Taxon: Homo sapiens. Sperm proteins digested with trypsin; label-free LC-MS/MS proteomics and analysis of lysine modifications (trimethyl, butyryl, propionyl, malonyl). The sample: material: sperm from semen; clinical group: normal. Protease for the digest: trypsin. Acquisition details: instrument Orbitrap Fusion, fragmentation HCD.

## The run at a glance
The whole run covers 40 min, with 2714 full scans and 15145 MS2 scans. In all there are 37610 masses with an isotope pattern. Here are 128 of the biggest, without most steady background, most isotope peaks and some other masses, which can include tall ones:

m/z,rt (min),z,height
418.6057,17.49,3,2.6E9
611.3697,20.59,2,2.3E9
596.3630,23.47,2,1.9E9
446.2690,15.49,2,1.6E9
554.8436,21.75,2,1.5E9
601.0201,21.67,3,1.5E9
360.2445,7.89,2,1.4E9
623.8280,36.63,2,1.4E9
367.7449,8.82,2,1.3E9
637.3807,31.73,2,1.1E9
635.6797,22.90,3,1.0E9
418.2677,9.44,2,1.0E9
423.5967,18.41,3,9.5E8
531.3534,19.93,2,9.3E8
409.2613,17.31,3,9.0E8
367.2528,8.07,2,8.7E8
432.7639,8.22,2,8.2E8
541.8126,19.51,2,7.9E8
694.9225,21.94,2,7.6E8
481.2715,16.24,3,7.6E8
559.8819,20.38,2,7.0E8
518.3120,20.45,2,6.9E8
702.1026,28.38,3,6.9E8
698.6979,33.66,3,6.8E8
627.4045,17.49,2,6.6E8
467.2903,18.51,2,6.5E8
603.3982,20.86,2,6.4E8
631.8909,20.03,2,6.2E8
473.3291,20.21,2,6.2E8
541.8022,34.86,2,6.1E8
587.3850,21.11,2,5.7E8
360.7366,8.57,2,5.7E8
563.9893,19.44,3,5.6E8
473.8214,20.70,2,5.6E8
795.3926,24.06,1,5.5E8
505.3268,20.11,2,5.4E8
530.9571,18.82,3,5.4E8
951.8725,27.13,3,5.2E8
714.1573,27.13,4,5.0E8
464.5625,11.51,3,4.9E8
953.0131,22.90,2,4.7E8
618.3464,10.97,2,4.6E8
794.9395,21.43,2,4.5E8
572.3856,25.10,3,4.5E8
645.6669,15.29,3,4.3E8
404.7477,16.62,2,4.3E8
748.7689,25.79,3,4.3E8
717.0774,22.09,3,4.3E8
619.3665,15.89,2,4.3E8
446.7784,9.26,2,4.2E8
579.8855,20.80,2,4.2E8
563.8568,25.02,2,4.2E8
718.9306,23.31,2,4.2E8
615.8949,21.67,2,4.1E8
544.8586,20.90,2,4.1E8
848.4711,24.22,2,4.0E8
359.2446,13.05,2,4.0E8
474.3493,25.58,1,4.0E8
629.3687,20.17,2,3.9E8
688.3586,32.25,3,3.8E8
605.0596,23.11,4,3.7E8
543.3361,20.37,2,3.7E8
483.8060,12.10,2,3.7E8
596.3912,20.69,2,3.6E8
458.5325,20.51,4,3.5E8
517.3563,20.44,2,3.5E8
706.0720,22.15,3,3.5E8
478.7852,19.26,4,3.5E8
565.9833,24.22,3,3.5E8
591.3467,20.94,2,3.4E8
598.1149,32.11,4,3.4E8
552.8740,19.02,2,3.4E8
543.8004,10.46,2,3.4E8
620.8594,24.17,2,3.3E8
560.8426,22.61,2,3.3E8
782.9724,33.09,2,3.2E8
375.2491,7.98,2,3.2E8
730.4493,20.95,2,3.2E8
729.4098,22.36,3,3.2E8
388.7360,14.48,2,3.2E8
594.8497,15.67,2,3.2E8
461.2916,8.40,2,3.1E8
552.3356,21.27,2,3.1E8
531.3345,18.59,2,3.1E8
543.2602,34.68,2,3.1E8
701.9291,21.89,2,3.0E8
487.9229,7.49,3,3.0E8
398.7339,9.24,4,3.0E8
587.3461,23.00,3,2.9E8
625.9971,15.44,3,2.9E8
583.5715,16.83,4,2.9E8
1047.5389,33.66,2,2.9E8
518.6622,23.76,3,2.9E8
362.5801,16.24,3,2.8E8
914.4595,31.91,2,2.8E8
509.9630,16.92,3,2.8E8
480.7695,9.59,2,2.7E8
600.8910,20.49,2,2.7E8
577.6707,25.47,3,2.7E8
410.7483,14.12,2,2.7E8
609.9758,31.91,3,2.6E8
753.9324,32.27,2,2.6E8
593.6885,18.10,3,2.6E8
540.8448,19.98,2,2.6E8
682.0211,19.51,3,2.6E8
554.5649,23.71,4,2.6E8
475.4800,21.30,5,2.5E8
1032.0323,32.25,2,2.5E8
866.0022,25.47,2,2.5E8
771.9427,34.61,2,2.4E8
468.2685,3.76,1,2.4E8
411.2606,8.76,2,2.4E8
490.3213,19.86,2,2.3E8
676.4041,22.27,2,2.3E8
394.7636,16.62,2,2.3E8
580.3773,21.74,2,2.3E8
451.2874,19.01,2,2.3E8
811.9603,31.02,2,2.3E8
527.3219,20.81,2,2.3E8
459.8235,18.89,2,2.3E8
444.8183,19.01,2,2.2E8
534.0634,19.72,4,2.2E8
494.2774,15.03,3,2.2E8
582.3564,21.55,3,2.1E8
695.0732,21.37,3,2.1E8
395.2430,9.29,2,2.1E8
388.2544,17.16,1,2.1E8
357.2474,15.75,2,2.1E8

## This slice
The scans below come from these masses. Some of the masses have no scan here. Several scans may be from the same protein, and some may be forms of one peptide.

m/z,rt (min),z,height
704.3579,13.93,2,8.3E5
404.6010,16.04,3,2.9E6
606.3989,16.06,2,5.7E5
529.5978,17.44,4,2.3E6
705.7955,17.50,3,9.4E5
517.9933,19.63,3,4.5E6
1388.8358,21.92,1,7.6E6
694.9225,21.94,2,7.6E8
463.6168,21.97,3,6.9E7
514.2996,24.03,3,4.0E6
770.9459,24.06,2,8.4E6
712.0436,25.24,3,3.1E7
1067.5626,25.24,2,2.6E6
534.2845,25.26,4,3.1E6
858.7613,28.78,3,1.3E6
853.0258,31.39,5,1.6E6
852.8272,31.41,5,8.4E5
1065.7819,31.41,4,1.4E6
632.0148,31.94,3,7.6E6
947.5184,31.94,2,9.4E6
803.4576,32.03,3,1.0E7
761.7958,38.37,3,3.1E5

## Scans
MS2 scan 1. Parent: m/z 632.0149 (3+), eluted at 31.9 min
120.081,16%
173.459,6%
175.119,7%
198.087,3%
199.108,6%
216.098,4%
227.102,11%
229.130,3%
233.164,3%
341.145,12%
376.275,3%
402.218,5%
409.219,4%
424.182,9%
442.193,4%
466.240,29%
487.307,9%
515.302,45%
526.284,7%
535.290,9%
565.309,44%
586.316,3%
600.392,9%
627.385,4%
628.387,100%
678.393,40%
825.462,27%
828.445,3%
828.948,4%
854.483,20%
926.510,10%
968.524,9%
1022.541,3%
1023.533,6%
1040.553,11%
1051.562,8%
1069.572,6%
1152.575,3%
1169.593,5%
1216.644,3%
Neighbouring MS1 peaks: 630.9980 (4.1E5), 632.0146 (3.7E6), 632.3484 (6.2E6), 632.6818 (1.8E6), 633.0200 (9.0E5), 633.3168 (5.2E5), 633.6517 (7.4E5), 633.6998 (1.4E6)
Peptide candidates:
1. [TMT6plex]-DGLLPENTFIVGYAR: 99%
Source protein: Glucose-6-phosphate 1-dehydrogenase (G6PD, P11413)
Ion assignments: 628.387 [b4], 515.302 [b3], 565.309 [y5], 678.393 [y6], 466.240 [y4], 825.462 [y7], 854.483 [b6], 120.081 [F immonium], 341.145 [int PEN], 1040.553 [y9], 227.102 [int PE], 926.510 [y8], 487.307 [a3], 600.392 [a4], 968.524 [b7], 1051.562 [b8-H2O], 175.119 [y1], 199.108 [int PE-CO], 1069.572 [b8], 1023.533 [y9-NH3], 402.218 [b2], 1169.593 [y10], 216.098 [int NT], 442.193 [int PENT], 409.219 [y3], 1216.644 [b9], 1022.541 [y9-H2O], 198.087 [int NT-H2O], 229.130 [y2-NH3], 1152.575 [y10-NH3]

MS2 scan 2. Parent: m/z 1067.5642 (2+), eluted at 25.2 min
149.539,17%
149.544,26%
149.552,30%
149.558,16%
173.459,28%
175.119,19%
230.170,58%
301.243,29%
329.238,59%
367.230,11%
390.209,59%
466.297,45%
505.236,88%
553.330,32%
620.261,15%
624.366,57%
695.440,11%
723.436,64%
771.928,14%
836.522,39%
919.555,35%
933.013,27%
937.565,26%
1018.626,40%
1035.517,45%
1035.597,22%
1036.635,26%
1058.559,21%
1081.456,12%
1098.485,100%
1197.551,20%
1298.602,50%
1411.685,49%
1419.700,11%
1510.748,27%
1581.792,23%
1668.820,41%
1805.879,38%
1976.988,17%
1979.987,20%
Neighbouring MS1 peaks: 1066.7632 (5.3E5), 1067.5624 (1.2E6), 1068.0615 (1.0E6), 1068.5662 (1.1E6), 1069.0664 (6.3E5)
Peptide candidates:
1. [TMT6plex]-VHSAVITVPAYFN[Deamidated]DSQR: 99%
Source protein: Heat shock-related 70 kDa protein 2 (HSPA2, P54652)
Ion assignments: 1098.485 [y9], 505.236 [y4], 723.436 [b5], 329.238 [b1], 390.209 [y3], 230.170 [cleaved tag], 624.366 [b4], 1298.602 [y11], 1411.685 [y12], 466.297 [b2], 1668.820 [y15], 1018.626 [b8-H2O], 836.522 [b6], 1805.879 [y16], 919.555 [b7-H2O], 553.330 [b3], 301.243 [a1], 1510.748 [y13], 1036.635 [b8], 937.565 [b7], 1581.792 [y14], 1058.559 [precursor-H2O²⁺], 1197.551 [y10], 175.119 [y1], 620.261 [y5], 1081.456 [y9-NH3], 695.440 [a5]

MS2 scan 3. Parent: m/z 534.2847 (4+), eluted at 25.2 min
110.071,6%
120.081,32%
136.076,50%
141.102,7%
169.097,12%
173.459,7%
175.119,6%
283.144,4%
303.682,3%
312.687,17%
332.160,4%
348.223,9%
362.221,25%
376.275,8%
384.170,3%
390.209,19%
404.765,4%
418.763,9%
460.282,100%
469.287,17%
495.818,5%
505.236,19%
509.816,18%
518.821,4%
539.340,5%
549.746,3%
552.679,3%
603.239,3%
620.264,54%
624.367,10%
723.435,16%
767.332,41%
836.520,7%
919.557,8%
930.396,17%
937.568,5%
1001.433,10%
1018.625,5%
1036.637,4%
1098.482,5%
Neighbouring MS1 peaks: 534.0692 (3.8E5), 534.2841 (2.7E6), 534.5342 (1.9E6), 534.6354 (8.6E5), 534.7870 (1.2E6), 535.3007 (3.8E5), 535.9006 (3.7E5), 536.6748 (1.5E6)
The same neutral mass as scan 2, in a different charge state and at about the same time. The peaks in common include that scan's b6, b7, b8, y1, y3, y4, y5 and y9.
Peptide candidates:
1. [TMT6plex]-VHSAVITVPAYFN[Deamidated]DSQR: 99%
Source protein: Heat shock-related 70 kDa protein 2 (HSPA2, P54652)
Ion assignments: 460.282 [b7-H2O²⁺], 620.264 [y5], 136.076 [Y immonium], 767.332 [y6], 120.081 [F immonium], 362.221 [b5²⁺], 505.236 [y4], 390.209 [y3], 509.816 [b8-H2O²⁺], 469.287 [b7²⁺], 930.396 [y7], 312.687 [b4²⁺], 723.435 [b5], 169.097 [int PA], 624.367 [b4], 1001.433 [y8], 418.763 [b6²⁺], 919.557 [b7-H2O], 141.102 [int PA-CO], 836.520 [b6], 110.071 [H immonium], 175.119 [y1], 1018.625 [b8-H2O], 937.568 [b7], 1098.482 [y9], 518.821 [b8²⁺], 1036.637 [b8], 332.160 [int PAY], 384.170 [y6²⁺], 303.682 [b4-H2O²⁺], 549.746 [y9²⁺], 603.239 [y5-NH3]

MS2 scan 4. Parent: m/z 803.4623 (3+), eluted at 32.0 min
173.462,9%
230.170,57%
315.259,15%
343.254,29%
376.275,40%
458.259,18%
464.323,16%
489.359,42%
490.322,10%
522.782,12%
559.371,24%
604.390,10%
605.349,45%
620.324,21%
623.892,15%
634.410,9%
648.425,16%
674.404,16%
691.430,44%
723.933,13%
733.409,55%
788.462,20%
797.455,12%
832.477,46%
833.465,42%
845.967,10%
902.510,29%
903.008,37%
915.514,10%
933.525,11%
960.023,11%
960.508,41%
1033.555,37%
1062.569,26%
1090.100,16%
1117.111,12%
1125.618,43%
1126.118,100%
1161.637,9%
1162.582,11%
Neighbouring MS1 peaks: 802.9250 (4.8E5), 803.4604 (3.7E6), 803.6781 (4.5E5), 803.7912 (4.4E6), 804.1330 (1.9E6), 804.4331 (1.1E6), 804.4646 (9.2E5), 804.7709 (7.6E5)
Peptide candidates:
1. [TMT6plex]-IFDIDEAEEGVK[TMT6plex]DLK[TMT6plex]: 90%
Source protein: Eukaryotic translation initiation factor 2 subunit 2 (EIF2S2, P20042)
Ion assignments: 230.170 [cleaved tag], 605.349 [b3], 833.465 [b5], 489.359 [y2], 960.508 [b13²⁺], 376.275 [y1], 903.008 [y12²⁺ isotope], 902.510 [y12²⁺], 343.254 [b1], 559.371 [y6²⁺], 788.462 [y10²⁺], 315.259 [a1], 623.892 [y7²⁺], 723.933 [y9²⁺], 797.455 [precursor-H2O³⁺], 960.023 [y13²⁺], 1162.582 [b8], 604.390 [y3], 845.967 [y11²⁺], 490.322 [b2]

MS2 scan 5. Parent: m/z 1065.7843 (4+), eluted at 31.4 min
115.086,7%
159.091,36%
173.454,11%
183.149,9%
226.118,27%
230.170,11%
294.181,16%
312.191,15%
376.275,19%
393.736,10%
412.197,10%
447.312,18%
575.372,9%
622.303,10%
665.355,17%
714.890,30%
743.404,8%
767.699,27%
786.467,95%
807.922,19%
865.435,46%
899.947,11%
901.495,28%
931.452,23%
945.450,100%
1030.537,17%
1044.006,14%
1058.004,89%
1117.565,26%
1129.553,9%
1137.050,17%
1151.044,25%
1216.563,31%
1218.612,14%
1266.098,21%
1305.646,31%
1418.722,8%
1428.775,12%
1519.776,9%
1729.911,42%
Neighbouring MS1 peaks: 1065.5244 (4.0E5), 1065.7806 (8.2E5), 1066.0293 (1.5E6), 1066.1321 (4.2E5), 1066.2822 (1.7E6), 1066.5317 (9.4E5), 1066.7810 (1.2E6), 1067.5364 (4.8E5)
Peptide candidates:
1. [TMT6plex]-K[TMT6plex]FC[Carbamidomethyl]AGGSYVGEDC[Carbamidomethyl]PQWMVPITISTSEDPNQAK[TMT6plex]: 99%
Source protein: Puromycin-sensitive aminopeptidase (NPEPPS, P55786)
Ion assignments: 945.450 [b13²⁺], 786.467 [y5], 1058.004 [b15²⁺], 865.435 [b12²⁺], 1729.911 [y14], 159.091 [W immonium], 1216.563 [b17²⁺], 1305.646 [y10], 714.890 [b9²⁺], 901.495 [y6], 226.118 [int PQ], 1117.565 [y8], 1151.044 [b16²⁺], 1266.098 [b18²⁺], 807.922 [b11²⁺], 376.275 [y1], 447.312 [y2], 1030.537 [y7], 665.355 [b8²⁺], 294.181 [int PIT-H2O], 312.191 [int PIT], 1218.612 [y9], 1428.775 [b9], 230.170 [cleaved tag], 412.197 [int PQW], 393.736 [y5²⁺], 575.372 [y3], 1519.776 [y12], 743.404 [b10²⁺], 1418.722 [y11]

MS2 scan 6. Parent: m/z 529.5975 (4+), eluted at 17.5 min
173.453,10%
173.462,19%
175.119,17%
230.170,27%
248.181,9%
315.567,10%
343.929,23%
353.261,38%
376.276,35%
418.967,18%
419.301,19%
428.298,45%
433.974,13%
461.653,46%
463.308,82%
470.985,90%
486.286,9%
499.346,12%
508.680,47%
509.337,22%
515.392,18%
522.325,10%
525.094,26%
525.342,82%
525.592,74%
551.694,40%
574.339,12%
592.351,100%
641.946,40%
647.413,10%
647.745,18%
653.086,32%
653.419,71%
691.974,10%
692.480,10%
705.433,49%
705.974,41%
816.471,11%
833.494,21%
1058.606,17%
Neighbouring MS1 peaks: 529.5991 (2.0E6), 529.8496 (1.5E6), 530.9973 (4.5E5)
Peptide candidates:
1. [TMT6plex]-K[TMT6plex]K[TMT6plex]IPQQLESK[TMT6plex]: 99%
Source protein: Eukaryotic translation initiation factor 5B (EIF5B, O60841)
Ion assignments: 592.351 [y3], 470.985 [b6³⁺], 525.342 [precursor-NH3⁴⁺], 463.308 [y2], 525.592 [precursor-NH3⁴⁺ isotope], 705.433 [y4], 508.680 [b7³⁺], 428.298 [b5³⁺], 705.974 [b6²⁺], 551.694 [b8³⁺], 641.946 [b5²⁺], 353.261 [b3³⁺], 376.276 [y1], 230.170 [cleaved tag], 525.094 [precursor-H2O⁴⁺], 833.494 [y5], 1058.606 [y7], 574.339 [y3-H2O], 816.471 [y5-NH3], 315.567 [b2³⁺]

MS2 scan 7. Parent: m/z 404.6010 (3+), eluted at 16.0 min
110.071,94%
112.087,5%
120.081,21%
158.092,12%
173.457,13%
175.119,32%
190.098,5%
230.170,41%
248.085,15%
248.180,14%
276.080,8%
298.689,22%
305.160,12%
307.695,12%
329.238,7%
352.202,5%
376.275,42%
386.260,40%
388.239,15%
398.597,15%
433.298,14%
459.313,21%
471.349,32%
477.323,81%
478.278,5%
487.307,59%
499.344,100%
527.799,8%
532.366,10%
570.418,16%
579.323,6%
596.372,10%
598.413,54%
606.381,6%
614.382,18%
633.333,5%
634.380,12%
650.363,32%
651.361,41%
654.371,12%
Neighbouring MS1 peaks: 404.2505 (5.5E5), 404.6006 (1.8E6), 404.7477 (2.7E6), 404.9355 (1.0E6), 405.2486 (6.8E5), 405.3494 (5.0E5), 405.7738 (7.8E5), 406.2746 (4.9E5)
Peptide candidates:
1. [TMT6plex]-VGLVHTK[TMT6plex]: 99%
Source protein: SH3 domain-binding protein 4 (SH3BP4, Q9P0V3)
Ion assignments: 499.344 [b3], 110.071 [H immonium], 477.323 [y2], 598.413 [b4], 376.275 [y1], 230.170 [cleaved tag], 386.260 [b2], 471.349 [a3], 298.689 [y3-H2O²⁺], 459.313 [y2-H2O], 614.382 [y3], 570.418 [a4], 398.597 [precursor-H2O³⁺], 307.695 [y3²⁺], 596.372 [y3-H2O], 329.238 [b1]

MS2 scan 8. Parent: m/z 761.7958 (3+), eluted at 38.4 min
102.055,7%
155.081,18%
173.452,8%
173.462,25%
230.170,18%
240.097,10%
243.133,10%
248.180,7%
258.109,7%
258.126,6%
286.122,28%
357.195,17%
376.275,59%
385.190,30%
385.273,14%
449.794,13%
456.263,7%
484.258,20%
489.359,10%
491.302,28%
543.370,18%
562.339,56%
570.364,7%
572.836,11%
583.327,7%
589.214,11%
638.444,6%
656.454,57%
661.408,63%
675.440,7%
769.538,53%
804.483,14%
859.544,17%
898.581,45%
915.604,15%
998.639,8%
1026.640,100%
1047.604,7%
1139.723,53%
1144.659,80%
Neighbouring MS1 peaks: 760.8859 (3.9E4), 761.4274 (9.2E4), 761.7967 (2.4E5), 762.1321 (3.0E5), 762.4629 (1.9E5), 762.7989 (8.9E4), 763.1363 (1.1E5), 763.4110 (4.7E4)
Peptide candidates:
1. [TMT6plex]-VLTILEQIPGMVVVADK[TMT6plex]: 99%
Source protein: Putative phospholipase B-like 2 (PLBD2, Q8NHP8)
Ion assignments: 1026.640 [b7], 1144.659 [y9], 661.408 [y4], 376.275 [y1], 656.454 [b4], 562.339 [y3], 1139.723 [b8], 769.538 [b5], 898.581 [b6], 385.190 [int PGMV], 491.302 [y2], 286.122 [int PGM], 484.258 [int PGMVV], 155.081 [int PG], 230.170 [cleaved tag], 543.370 [b3], 859.544 [y6], 572.836 [y9²⁺], 243.133 [int LE], 240.097 [int EQ-H2O], 998.639 [a7], 258.109 [int EQ], 1047.604 [y8], 583.327 [int PGMVVV], 102.055 [E immonium], 638.444 [b4-H2O]

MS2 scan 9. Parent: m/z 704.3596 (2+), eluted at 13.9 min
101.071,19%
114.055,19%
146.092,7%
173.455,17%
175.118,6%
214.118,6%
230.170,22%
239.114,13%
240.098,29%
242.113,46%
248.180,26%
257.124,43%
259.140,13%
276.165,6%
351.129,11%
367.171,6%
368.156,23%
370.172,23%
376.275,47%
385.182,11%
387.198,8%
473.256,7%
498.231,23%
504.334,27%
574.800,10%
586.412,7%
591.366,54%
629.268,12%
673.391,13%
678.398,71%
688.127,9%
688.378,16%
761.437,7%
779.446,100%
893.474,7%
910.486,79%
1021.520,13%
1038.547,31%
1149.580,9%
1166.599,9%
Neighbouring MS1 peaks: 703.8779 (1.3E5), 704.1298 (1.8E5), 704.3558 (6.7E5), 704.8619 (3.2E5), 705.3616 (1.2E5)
Peptide candidates:
1. [Acetyl]-AQQQMTSSQK[TMT6plex]: 99%
Source protein: Ubiquitin-conjugating enzyme E2 R2 (UBE2R2, Q712K3)
Ion assignments: 779.446 [y5], 910.486 [y6], 678.398 [y4], 591.366 [y3], 376.275 [y1], 242.113 [b2], 257.124 [int QQ], 1038.547 [y7], 504.334 [y2], 498.231 [b4], 370.172 [b3], 230.170 [cleaved tag], 101.071 [Q immonium], 114.055 [b1], 1021.520 [y7-NH3], 629.268 [b5], 385.182 [int QQQ], 574.800 [y8-H2O²⁺], 1166.599 [y8], 1149.580 [y8-NH3], 761.437 [y5-H2O], 214.118 [a2]

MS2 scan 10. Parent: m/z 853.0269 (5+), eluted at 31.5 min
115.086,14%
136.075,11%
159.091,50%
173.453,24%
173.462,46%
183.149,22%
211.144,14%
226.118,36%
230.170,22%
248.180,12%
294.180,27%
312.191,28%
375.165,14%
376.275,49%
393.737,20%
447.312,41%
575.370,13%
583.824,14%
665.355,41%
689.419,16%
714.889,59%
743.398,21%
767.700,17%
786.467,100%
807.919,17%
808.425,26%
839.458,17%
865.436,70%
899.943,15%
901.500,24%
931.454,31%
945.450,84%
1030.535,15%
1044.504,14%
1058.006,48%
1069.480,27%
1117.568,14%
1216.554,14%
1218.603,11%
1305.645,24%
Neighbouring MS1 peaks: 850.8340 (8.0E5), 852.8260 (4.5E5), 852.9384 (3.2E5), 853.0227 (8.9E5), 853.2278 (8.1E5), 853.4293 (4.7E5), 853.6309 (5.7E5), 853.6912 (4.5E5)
Peptide candidates:
1. [TMT6plex]-K[TMT6plex]FC[Carbamidomethyl]AGGSYVGEDC[Carbamidomethyl]PQWMVPITISTSEDPNQAK[TMT6plex] via the M+1 peak: 99%
Source protein: Puromycin-sensitive aminopeptidase (NPEPPS, P55786)
Ion assignments: 786.467 [y5], 945.450 [b13²⁺], 865.436 [b12²⁺], 714.889 [b9²⁺], 159.091 [W immonium], 376.275 [y1], 1058.006 [b15²⁺], 665.355 [b8²⁺], 447.312 [y2], 226.118 [int PQ], 312.191 [int PIT], 294.180 [int PIT-H2O], 808.425 [y13-NH3²⁺], 901.500 [y6], 1305.645 [y10], 230.170 [cleaved tag], 183.149 [int PI-CO], 743.398 [b10²⁺], 393.737 [y5²⁺], 807.919 [b11²⁺], 689.419 [y4], 1030.535 [y7], 583.824 [b7²⁺], 211.144 [int PI], 1117.568 [y8], 1216.554 [b17²⁺], 575.370 [y3], 136.075 [Y immonium]

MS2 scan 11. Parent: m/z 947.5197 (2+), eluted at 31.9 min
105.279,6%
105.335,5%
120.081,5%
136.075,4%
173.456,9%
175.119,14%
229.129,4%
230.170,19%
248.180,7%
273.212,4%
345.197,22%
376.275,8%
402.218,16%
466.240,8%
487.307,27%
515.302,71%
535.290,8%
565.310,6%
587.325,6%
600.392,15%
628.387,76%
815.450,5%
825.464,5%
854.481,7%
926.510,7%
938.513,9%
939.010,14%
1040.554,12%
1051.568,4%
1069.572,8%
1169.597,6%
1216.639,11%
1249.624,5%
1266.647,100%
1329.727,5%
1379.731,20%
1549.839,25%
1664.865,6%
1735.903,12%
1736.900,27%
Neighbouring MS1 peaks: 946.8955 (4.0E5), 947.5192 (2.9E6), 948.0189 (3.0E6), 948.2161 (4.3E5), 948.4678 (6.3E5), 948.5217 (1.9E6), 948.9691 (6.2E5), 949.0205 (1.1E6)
The same neutral mass as scan 1, at another charge and at about the same time. Recurring here: scan 1's b9, y1, y4, y5, y7, y8, y9 and y10.
Peptide candidates:
1. [TMT6plex]-DGLLPENTFIVGYAR: 99%
Source protein: Glucose-6-phosphate 1-dehydrogenase (G6PD, P11413)
Ion assignments: 1266.647 [y11], 628.387 [b4], 515.302 [b3], 487.307 [a3], 1549.839 [y14], 345.197 [b1], 1379.731 [y12], 230.170 [cleaved tag], 402.218 [b2], 600.392 [a4], 175.119 [y1], 939.010 [precursor-NH3²⁺], 1040.554 [y9], 1216.639 [b9], 938.513 [precursor-H2O²⁺], 1069.572 [b8], 466.240 [y4], 926.510 [y8], 854.481 [b6], 1169.597 [y10], 565.310 [y5], 1329.727 [b10], 120.081 [F immonium], 825.464 [y7], 1249.624 [y11-NH3], 136.075 [Y immonium], 1051.568 [b8-H2O], 229.129 [y2-NH3]

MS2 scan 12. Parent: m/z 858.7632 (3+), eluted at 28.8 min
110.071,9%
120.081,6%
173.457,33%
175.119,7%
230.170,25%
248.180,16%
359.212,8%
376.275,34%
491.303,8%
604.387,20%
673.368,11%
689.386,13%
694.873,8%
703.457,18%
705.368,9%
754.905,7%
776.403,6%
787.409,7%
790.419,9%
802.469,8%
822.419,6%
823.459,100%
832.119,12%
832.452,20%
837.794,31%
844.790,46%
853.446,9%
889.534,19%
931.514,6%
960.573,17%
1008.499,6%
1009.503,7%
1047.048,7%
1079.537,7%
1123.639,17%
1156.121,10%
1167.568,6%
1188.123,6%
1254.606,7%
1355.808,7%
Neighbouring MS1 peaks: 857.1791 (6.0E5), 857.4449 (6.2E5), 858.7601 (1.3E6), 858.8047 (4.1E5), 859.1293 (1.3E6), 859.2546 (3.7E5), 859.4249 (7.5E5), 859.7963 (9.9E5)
Peptide candidates:
1. [TMT6plex]-M[Oxidation]IAQIESSSQSSAFESLEEVR via the M+1 peak: 90%
Source protein: Probable E3 ubiquitin-protein ligase TRIML1 (TRIML1, Q8N9V2)
Ion assignments: 230.170 [cleaved tag], 689.386 [b4], 802.469 [b5], 1009.503 [y8 isotope], 175.119 [y1], 1079.537 [y9], 931.514 [b6], 120.081 [F immonium], 1008.499 [y8]

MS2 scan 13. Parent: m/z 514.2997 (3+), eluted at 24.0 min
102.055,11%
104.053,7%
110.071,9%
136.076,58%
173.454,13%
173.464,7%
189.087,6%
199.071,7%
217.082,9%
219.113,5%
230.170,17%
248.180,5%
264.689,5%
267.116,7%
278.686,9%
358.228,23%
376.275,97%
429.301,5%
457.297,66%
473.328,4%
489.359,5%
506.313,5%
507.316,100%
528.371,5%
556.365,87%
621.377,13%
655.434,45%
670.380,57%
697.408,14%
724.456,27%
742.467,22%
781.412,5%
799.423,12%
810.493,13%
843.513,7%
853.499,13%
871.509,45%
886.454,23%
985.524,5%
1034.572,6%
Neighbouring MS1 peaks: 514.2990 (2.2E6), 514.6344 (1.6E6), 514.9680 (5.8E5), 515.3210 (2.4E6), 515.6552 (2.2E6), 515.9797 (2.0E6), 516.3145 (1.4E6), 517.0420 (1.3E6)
Peptide candidates:
1. [TMT6plex]-QVVVSEYMK[TMT6plex]: 99%
Source protein: Probable E3 ubiquitin-protein ligase TRIML1 (TRIML1, Q8N9V2)
Ion assignments: 507.316 [y2], 376.275 [y1], 556.365 [b3], 457.297 [b2], 136.076 [Y immonium], 670.380 [y3], 655.434 [b4], 871.509 [b6], 724.456 [b5-H2O], 886.454 [y5], 358.228 [b1], 742.467 [b5], 230.170 [cleaved tag], 853.499 [b6-H2O], 799.423 [y4], 102.055 [E immonium], 217.082 [int SE], 843.513 [a6], 199.071 [int SE-H2O], 104.053 [M immonium], 189.087 [int SE-CO], 1034.572 [b7], 985.524 [y6], 781.412 [y4-H2O], 429.301 [a2], 528.371 [a3]

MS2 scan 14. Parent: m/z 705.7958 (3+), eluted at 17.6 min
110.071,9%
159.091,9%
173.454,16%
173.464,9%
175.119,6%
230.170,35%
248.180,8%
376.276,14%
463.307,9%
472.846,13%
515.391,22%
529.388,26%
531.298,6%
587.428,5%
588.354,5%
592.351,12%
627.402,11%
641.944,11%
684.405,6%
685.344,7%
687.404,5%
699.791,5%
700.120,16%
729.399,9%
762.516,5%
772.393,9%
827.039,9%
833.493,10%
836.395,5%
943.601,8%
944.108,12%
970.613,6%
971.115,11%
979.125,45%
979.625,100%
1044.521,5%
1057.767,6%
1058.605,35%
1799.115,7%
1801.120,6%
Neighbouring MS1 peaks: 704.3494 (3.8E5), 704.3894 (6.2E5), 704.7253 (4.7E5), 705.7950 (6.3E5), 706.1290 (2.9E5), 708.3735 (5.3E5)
The same neutral mass as scan 6, in a different charge state and at about the same time. Shared peaks include that scan's b5²⁺, y1, y2, y3, y5 and y7.
Peptide candidates:
1. [TMT6plex]-K[TMT6plex]K[TMT6plex]IPQQLESK[TMT6plex]: 99%
Source protein: Eukaryotic translation initiation factor 5B (EIF5B, O60841)
Ion assignments: 230.170 [cleaved tag], 1058.605 [y7], 529.388 [b3²⁺], 700.120 [precursor-NH3³⁺], 376.276 [y1], 472.846 [b2²⁺], 592.351 [y3], 641.944 [b5²⁺], 833.493 [y5], 463.307 [y2], 827.039 [b8²⁺], 1057.767 [b3], 699.791 [precursor-H2O³⁺], 762.516 [b7²⁺], 587.428 [b1]
Another precursor seems to contribute: [TMT6plex]-TEAPTWETHGNLM[Oxidation]TER, charge 3, m/z 706.68; its peaks: 175.119 [y1], 531.298 [b3], 729.399 [b5], 836.395 [y7], 1044.521 [b7]

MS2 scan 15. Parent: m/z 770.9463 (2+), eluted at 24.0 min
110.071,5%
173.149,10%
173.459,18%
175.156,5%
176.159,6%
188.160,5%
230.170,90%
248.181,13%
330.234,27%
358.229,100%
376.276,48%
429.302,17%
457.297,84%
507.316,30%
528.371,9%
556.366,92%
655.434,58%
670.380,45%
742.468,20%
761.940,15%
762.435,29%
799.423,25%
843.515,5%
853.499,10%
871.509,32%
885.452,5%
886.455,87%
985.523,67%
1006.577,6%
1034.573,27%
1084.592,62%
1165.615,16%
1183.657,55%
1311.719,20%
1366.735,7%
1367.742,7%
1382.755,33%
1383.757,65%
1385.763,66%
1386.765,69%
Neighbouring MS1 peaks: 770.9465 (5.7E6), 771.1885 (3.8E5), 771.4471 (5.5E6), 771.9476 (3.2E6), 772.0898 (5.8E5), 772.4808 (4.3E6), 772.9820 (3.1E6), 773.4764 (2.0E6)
Same neutral mass as scan 13, at another charge and at about the same time. The peaks in common include scan 13's b6, b7, y1, y2, y3, y4, y5 and y6.
Peptide candidates:
1. [TMT6plex]-QVVVSEYMK[TMT6plex]: 99%
Source protein: Probable E3 ubiquitin-protein ligase TRIML1 (TRIML1, Q8N9V2)
Ion assignments: 358.229 [b1], 556.366 [b3], 230.170 [cleaved tag], 886.455 [y5], 457.297 [b2], 985.523 [y6], 1084.592 [y7], 655.434 [b4], 1183.657 [y8], 376.276 [y1], 670.380 [y3], 871.509 [b6], 507.316 [y2], 762.435 [precursor-NH3²⁺], 1034.573 [b7], 330.234 [a1], 799.423 [y4], 742.468 [b5], 429.302 [a2], 1165.615 [b8], 761.940 [precursor-H2O²⁺], 853.499 [b6-H2O], 528.371 [a3], 1006.577 [a7], 843.515 [a6]

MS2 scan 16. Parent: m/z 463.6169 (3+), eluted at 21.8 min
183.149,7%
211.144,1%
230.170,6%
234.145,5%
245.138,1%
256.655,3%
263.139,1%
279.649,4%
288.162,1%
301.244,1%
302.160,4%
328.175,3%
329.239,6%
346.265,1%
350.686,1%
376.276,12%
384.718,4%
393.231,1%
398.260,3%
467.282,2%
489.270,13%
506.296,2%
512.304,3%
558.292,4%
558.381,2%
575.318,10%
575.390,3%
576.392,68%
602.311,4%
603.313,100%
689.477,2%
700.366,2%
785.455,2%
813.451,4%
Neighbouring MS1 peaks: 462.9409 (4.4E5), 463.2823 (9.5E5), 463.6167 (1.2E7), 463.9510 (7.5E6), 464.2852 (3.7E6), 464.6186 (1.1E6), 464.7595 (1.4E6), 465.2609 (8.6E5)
Peptide candidates:
1. [TMT6plex]-VC[Carbamidomethyl]NPIISK[TMT6plex]: 99%
Source protein: Heat shock-related 70 kDa protein 2 (HSPA2, P54652)
Ion assignments: 603.313 [b3], 576.392 [y3], 489.270 [b2], 376.276 [y1], 575.318 [a3], 183.149 [int PI-CO], 230.170 [cleaved tag], 329.239 [b1], 813.451 [b5], 700.366 [b4], 689.477 [y4], 785.455 [a5], 558.381 [y3-H2O], 301.244 [a1], 211.144 [int PI]

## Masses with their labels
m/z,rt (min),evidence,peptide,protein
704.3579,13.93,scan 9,[Acetyl]-AQQQMTSSQK[TMT6plex],UBE2R2
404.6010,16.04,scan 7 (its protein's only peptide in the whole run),[TMT6plex]-VGLVHTK[TMT6plex],SH3BP4 (rests on one peptide)
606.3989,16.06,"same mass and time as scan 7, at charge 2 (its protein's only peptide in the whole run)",[TMT6plex]-VGLVHTK[TMT6plex],SH3BP4 (rests on one peptide)
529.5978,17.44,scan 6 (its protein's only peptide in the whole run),[TMT6plex]-K[TMT6plex]K[TMT6plex]IPQQLESK[TMT6plex],EIF5B (rests on one peptide)
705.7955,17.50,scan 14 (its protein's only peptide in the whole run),[TMT6plex]-K[TMT6plex]K[TMT6plex]IPQQLESK[TMT6plex],EIF5B (rests on one peptide)
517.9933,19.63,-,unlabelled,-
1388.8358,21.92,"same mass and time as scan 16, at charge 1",[TMT6plex]-VC[Carbamidomethyl]NPIISK[TMT6plex],HSPA2
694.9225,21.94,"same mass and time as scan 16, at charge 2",[TMT6plex]-VC[Carbamidomethyl]NPIISK[TMT6plex],HSPA2
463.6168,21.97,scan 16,[TMT6plex]-VC[Carbamidomethyl]NPIISK[TMT6plex],HSPA2
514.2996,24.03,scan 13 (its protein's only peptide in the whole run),[TMT6plex]-QVVVSEYMK[TMT6plex],TRIML1 (rests on one peptide)
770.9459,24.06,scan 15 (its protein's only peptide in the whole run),[TMT6plex]-QVVVSEYMK[TMT6plex],TRIML1 (rests on one peptide)
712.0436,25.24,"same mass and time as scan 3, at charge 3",[TMT6plex]-VHSAVITVPAYFN[Deamidated]DSQR,HSPA2
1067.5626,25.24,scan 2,[TMT6plex]-VHSAVITVPAYFN[Deamidated]DSQR,HSPA2
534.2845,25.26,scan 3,[TMT6plex]-VHSAVITVPAYFN[Deamidated]DSQR,HSPA2
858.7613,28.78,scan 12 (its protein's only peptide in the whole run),[TMT6plex]-M[Oxidation]IAQIESSSQSSAFESLEEVR via the M+1 peak,TRIML1 (rests on one peptide)
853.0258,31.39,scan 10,[TMT6plex]-K[TMT6plex]FC[Carbamidomethyl]AGGSYVGEDC[Carbamidomethyl]PQWMVPITISTSEDPNQAK[TMT6plex] via the M+1 peak,NPEPPS
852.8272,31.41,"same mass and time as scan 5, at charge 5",[TMT6plex]-K[TMT6plex]FC[Carbamidomethyl]AGGSYVGEDC[Carbamidomethyl]PQWMVPITISTSEDPNQAK[TMT6plex],NPEPPS
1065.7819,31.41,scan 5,[TMT6plex]-K[TMT6plex]FC[Carbamidomethyl]AGGSYVGEDC[Carbamidomethyl]PQWMVPITISTSEDPNQAK[TMT6plex],NPEPPS
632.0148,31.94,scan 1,[TMT6plex]-DGLLPENTFIVGYAR,G6PD
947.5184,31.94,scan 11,[TMT6plex]-DGLLPENTFIVGYAR,G6PD
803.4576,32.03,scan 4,[TMT6plex]-IFDIDEAEEGVK[TMT6plex]DLK[TMT6plex],EIF2S2
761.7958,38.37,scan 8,[TMT6plex]-VLTILEQIPGMVVVADK[TMT6plex],PLBD2

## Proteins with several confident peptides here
- Scans 2, 3 and 16: 2 peptides of Heat shock-related 70 kDa protein 2 (HSPA2, P54652). These scans cover residues 140-156 and 605-612 of its 639 residues.
- Scans 12, 13 and 15: 2 peptides of Probable E3 ubiquitin-protein ligase TRIML1 (TRIML1, Q8N9V2). These scans cover residues 176-184 and 228-248 of its 468 residues.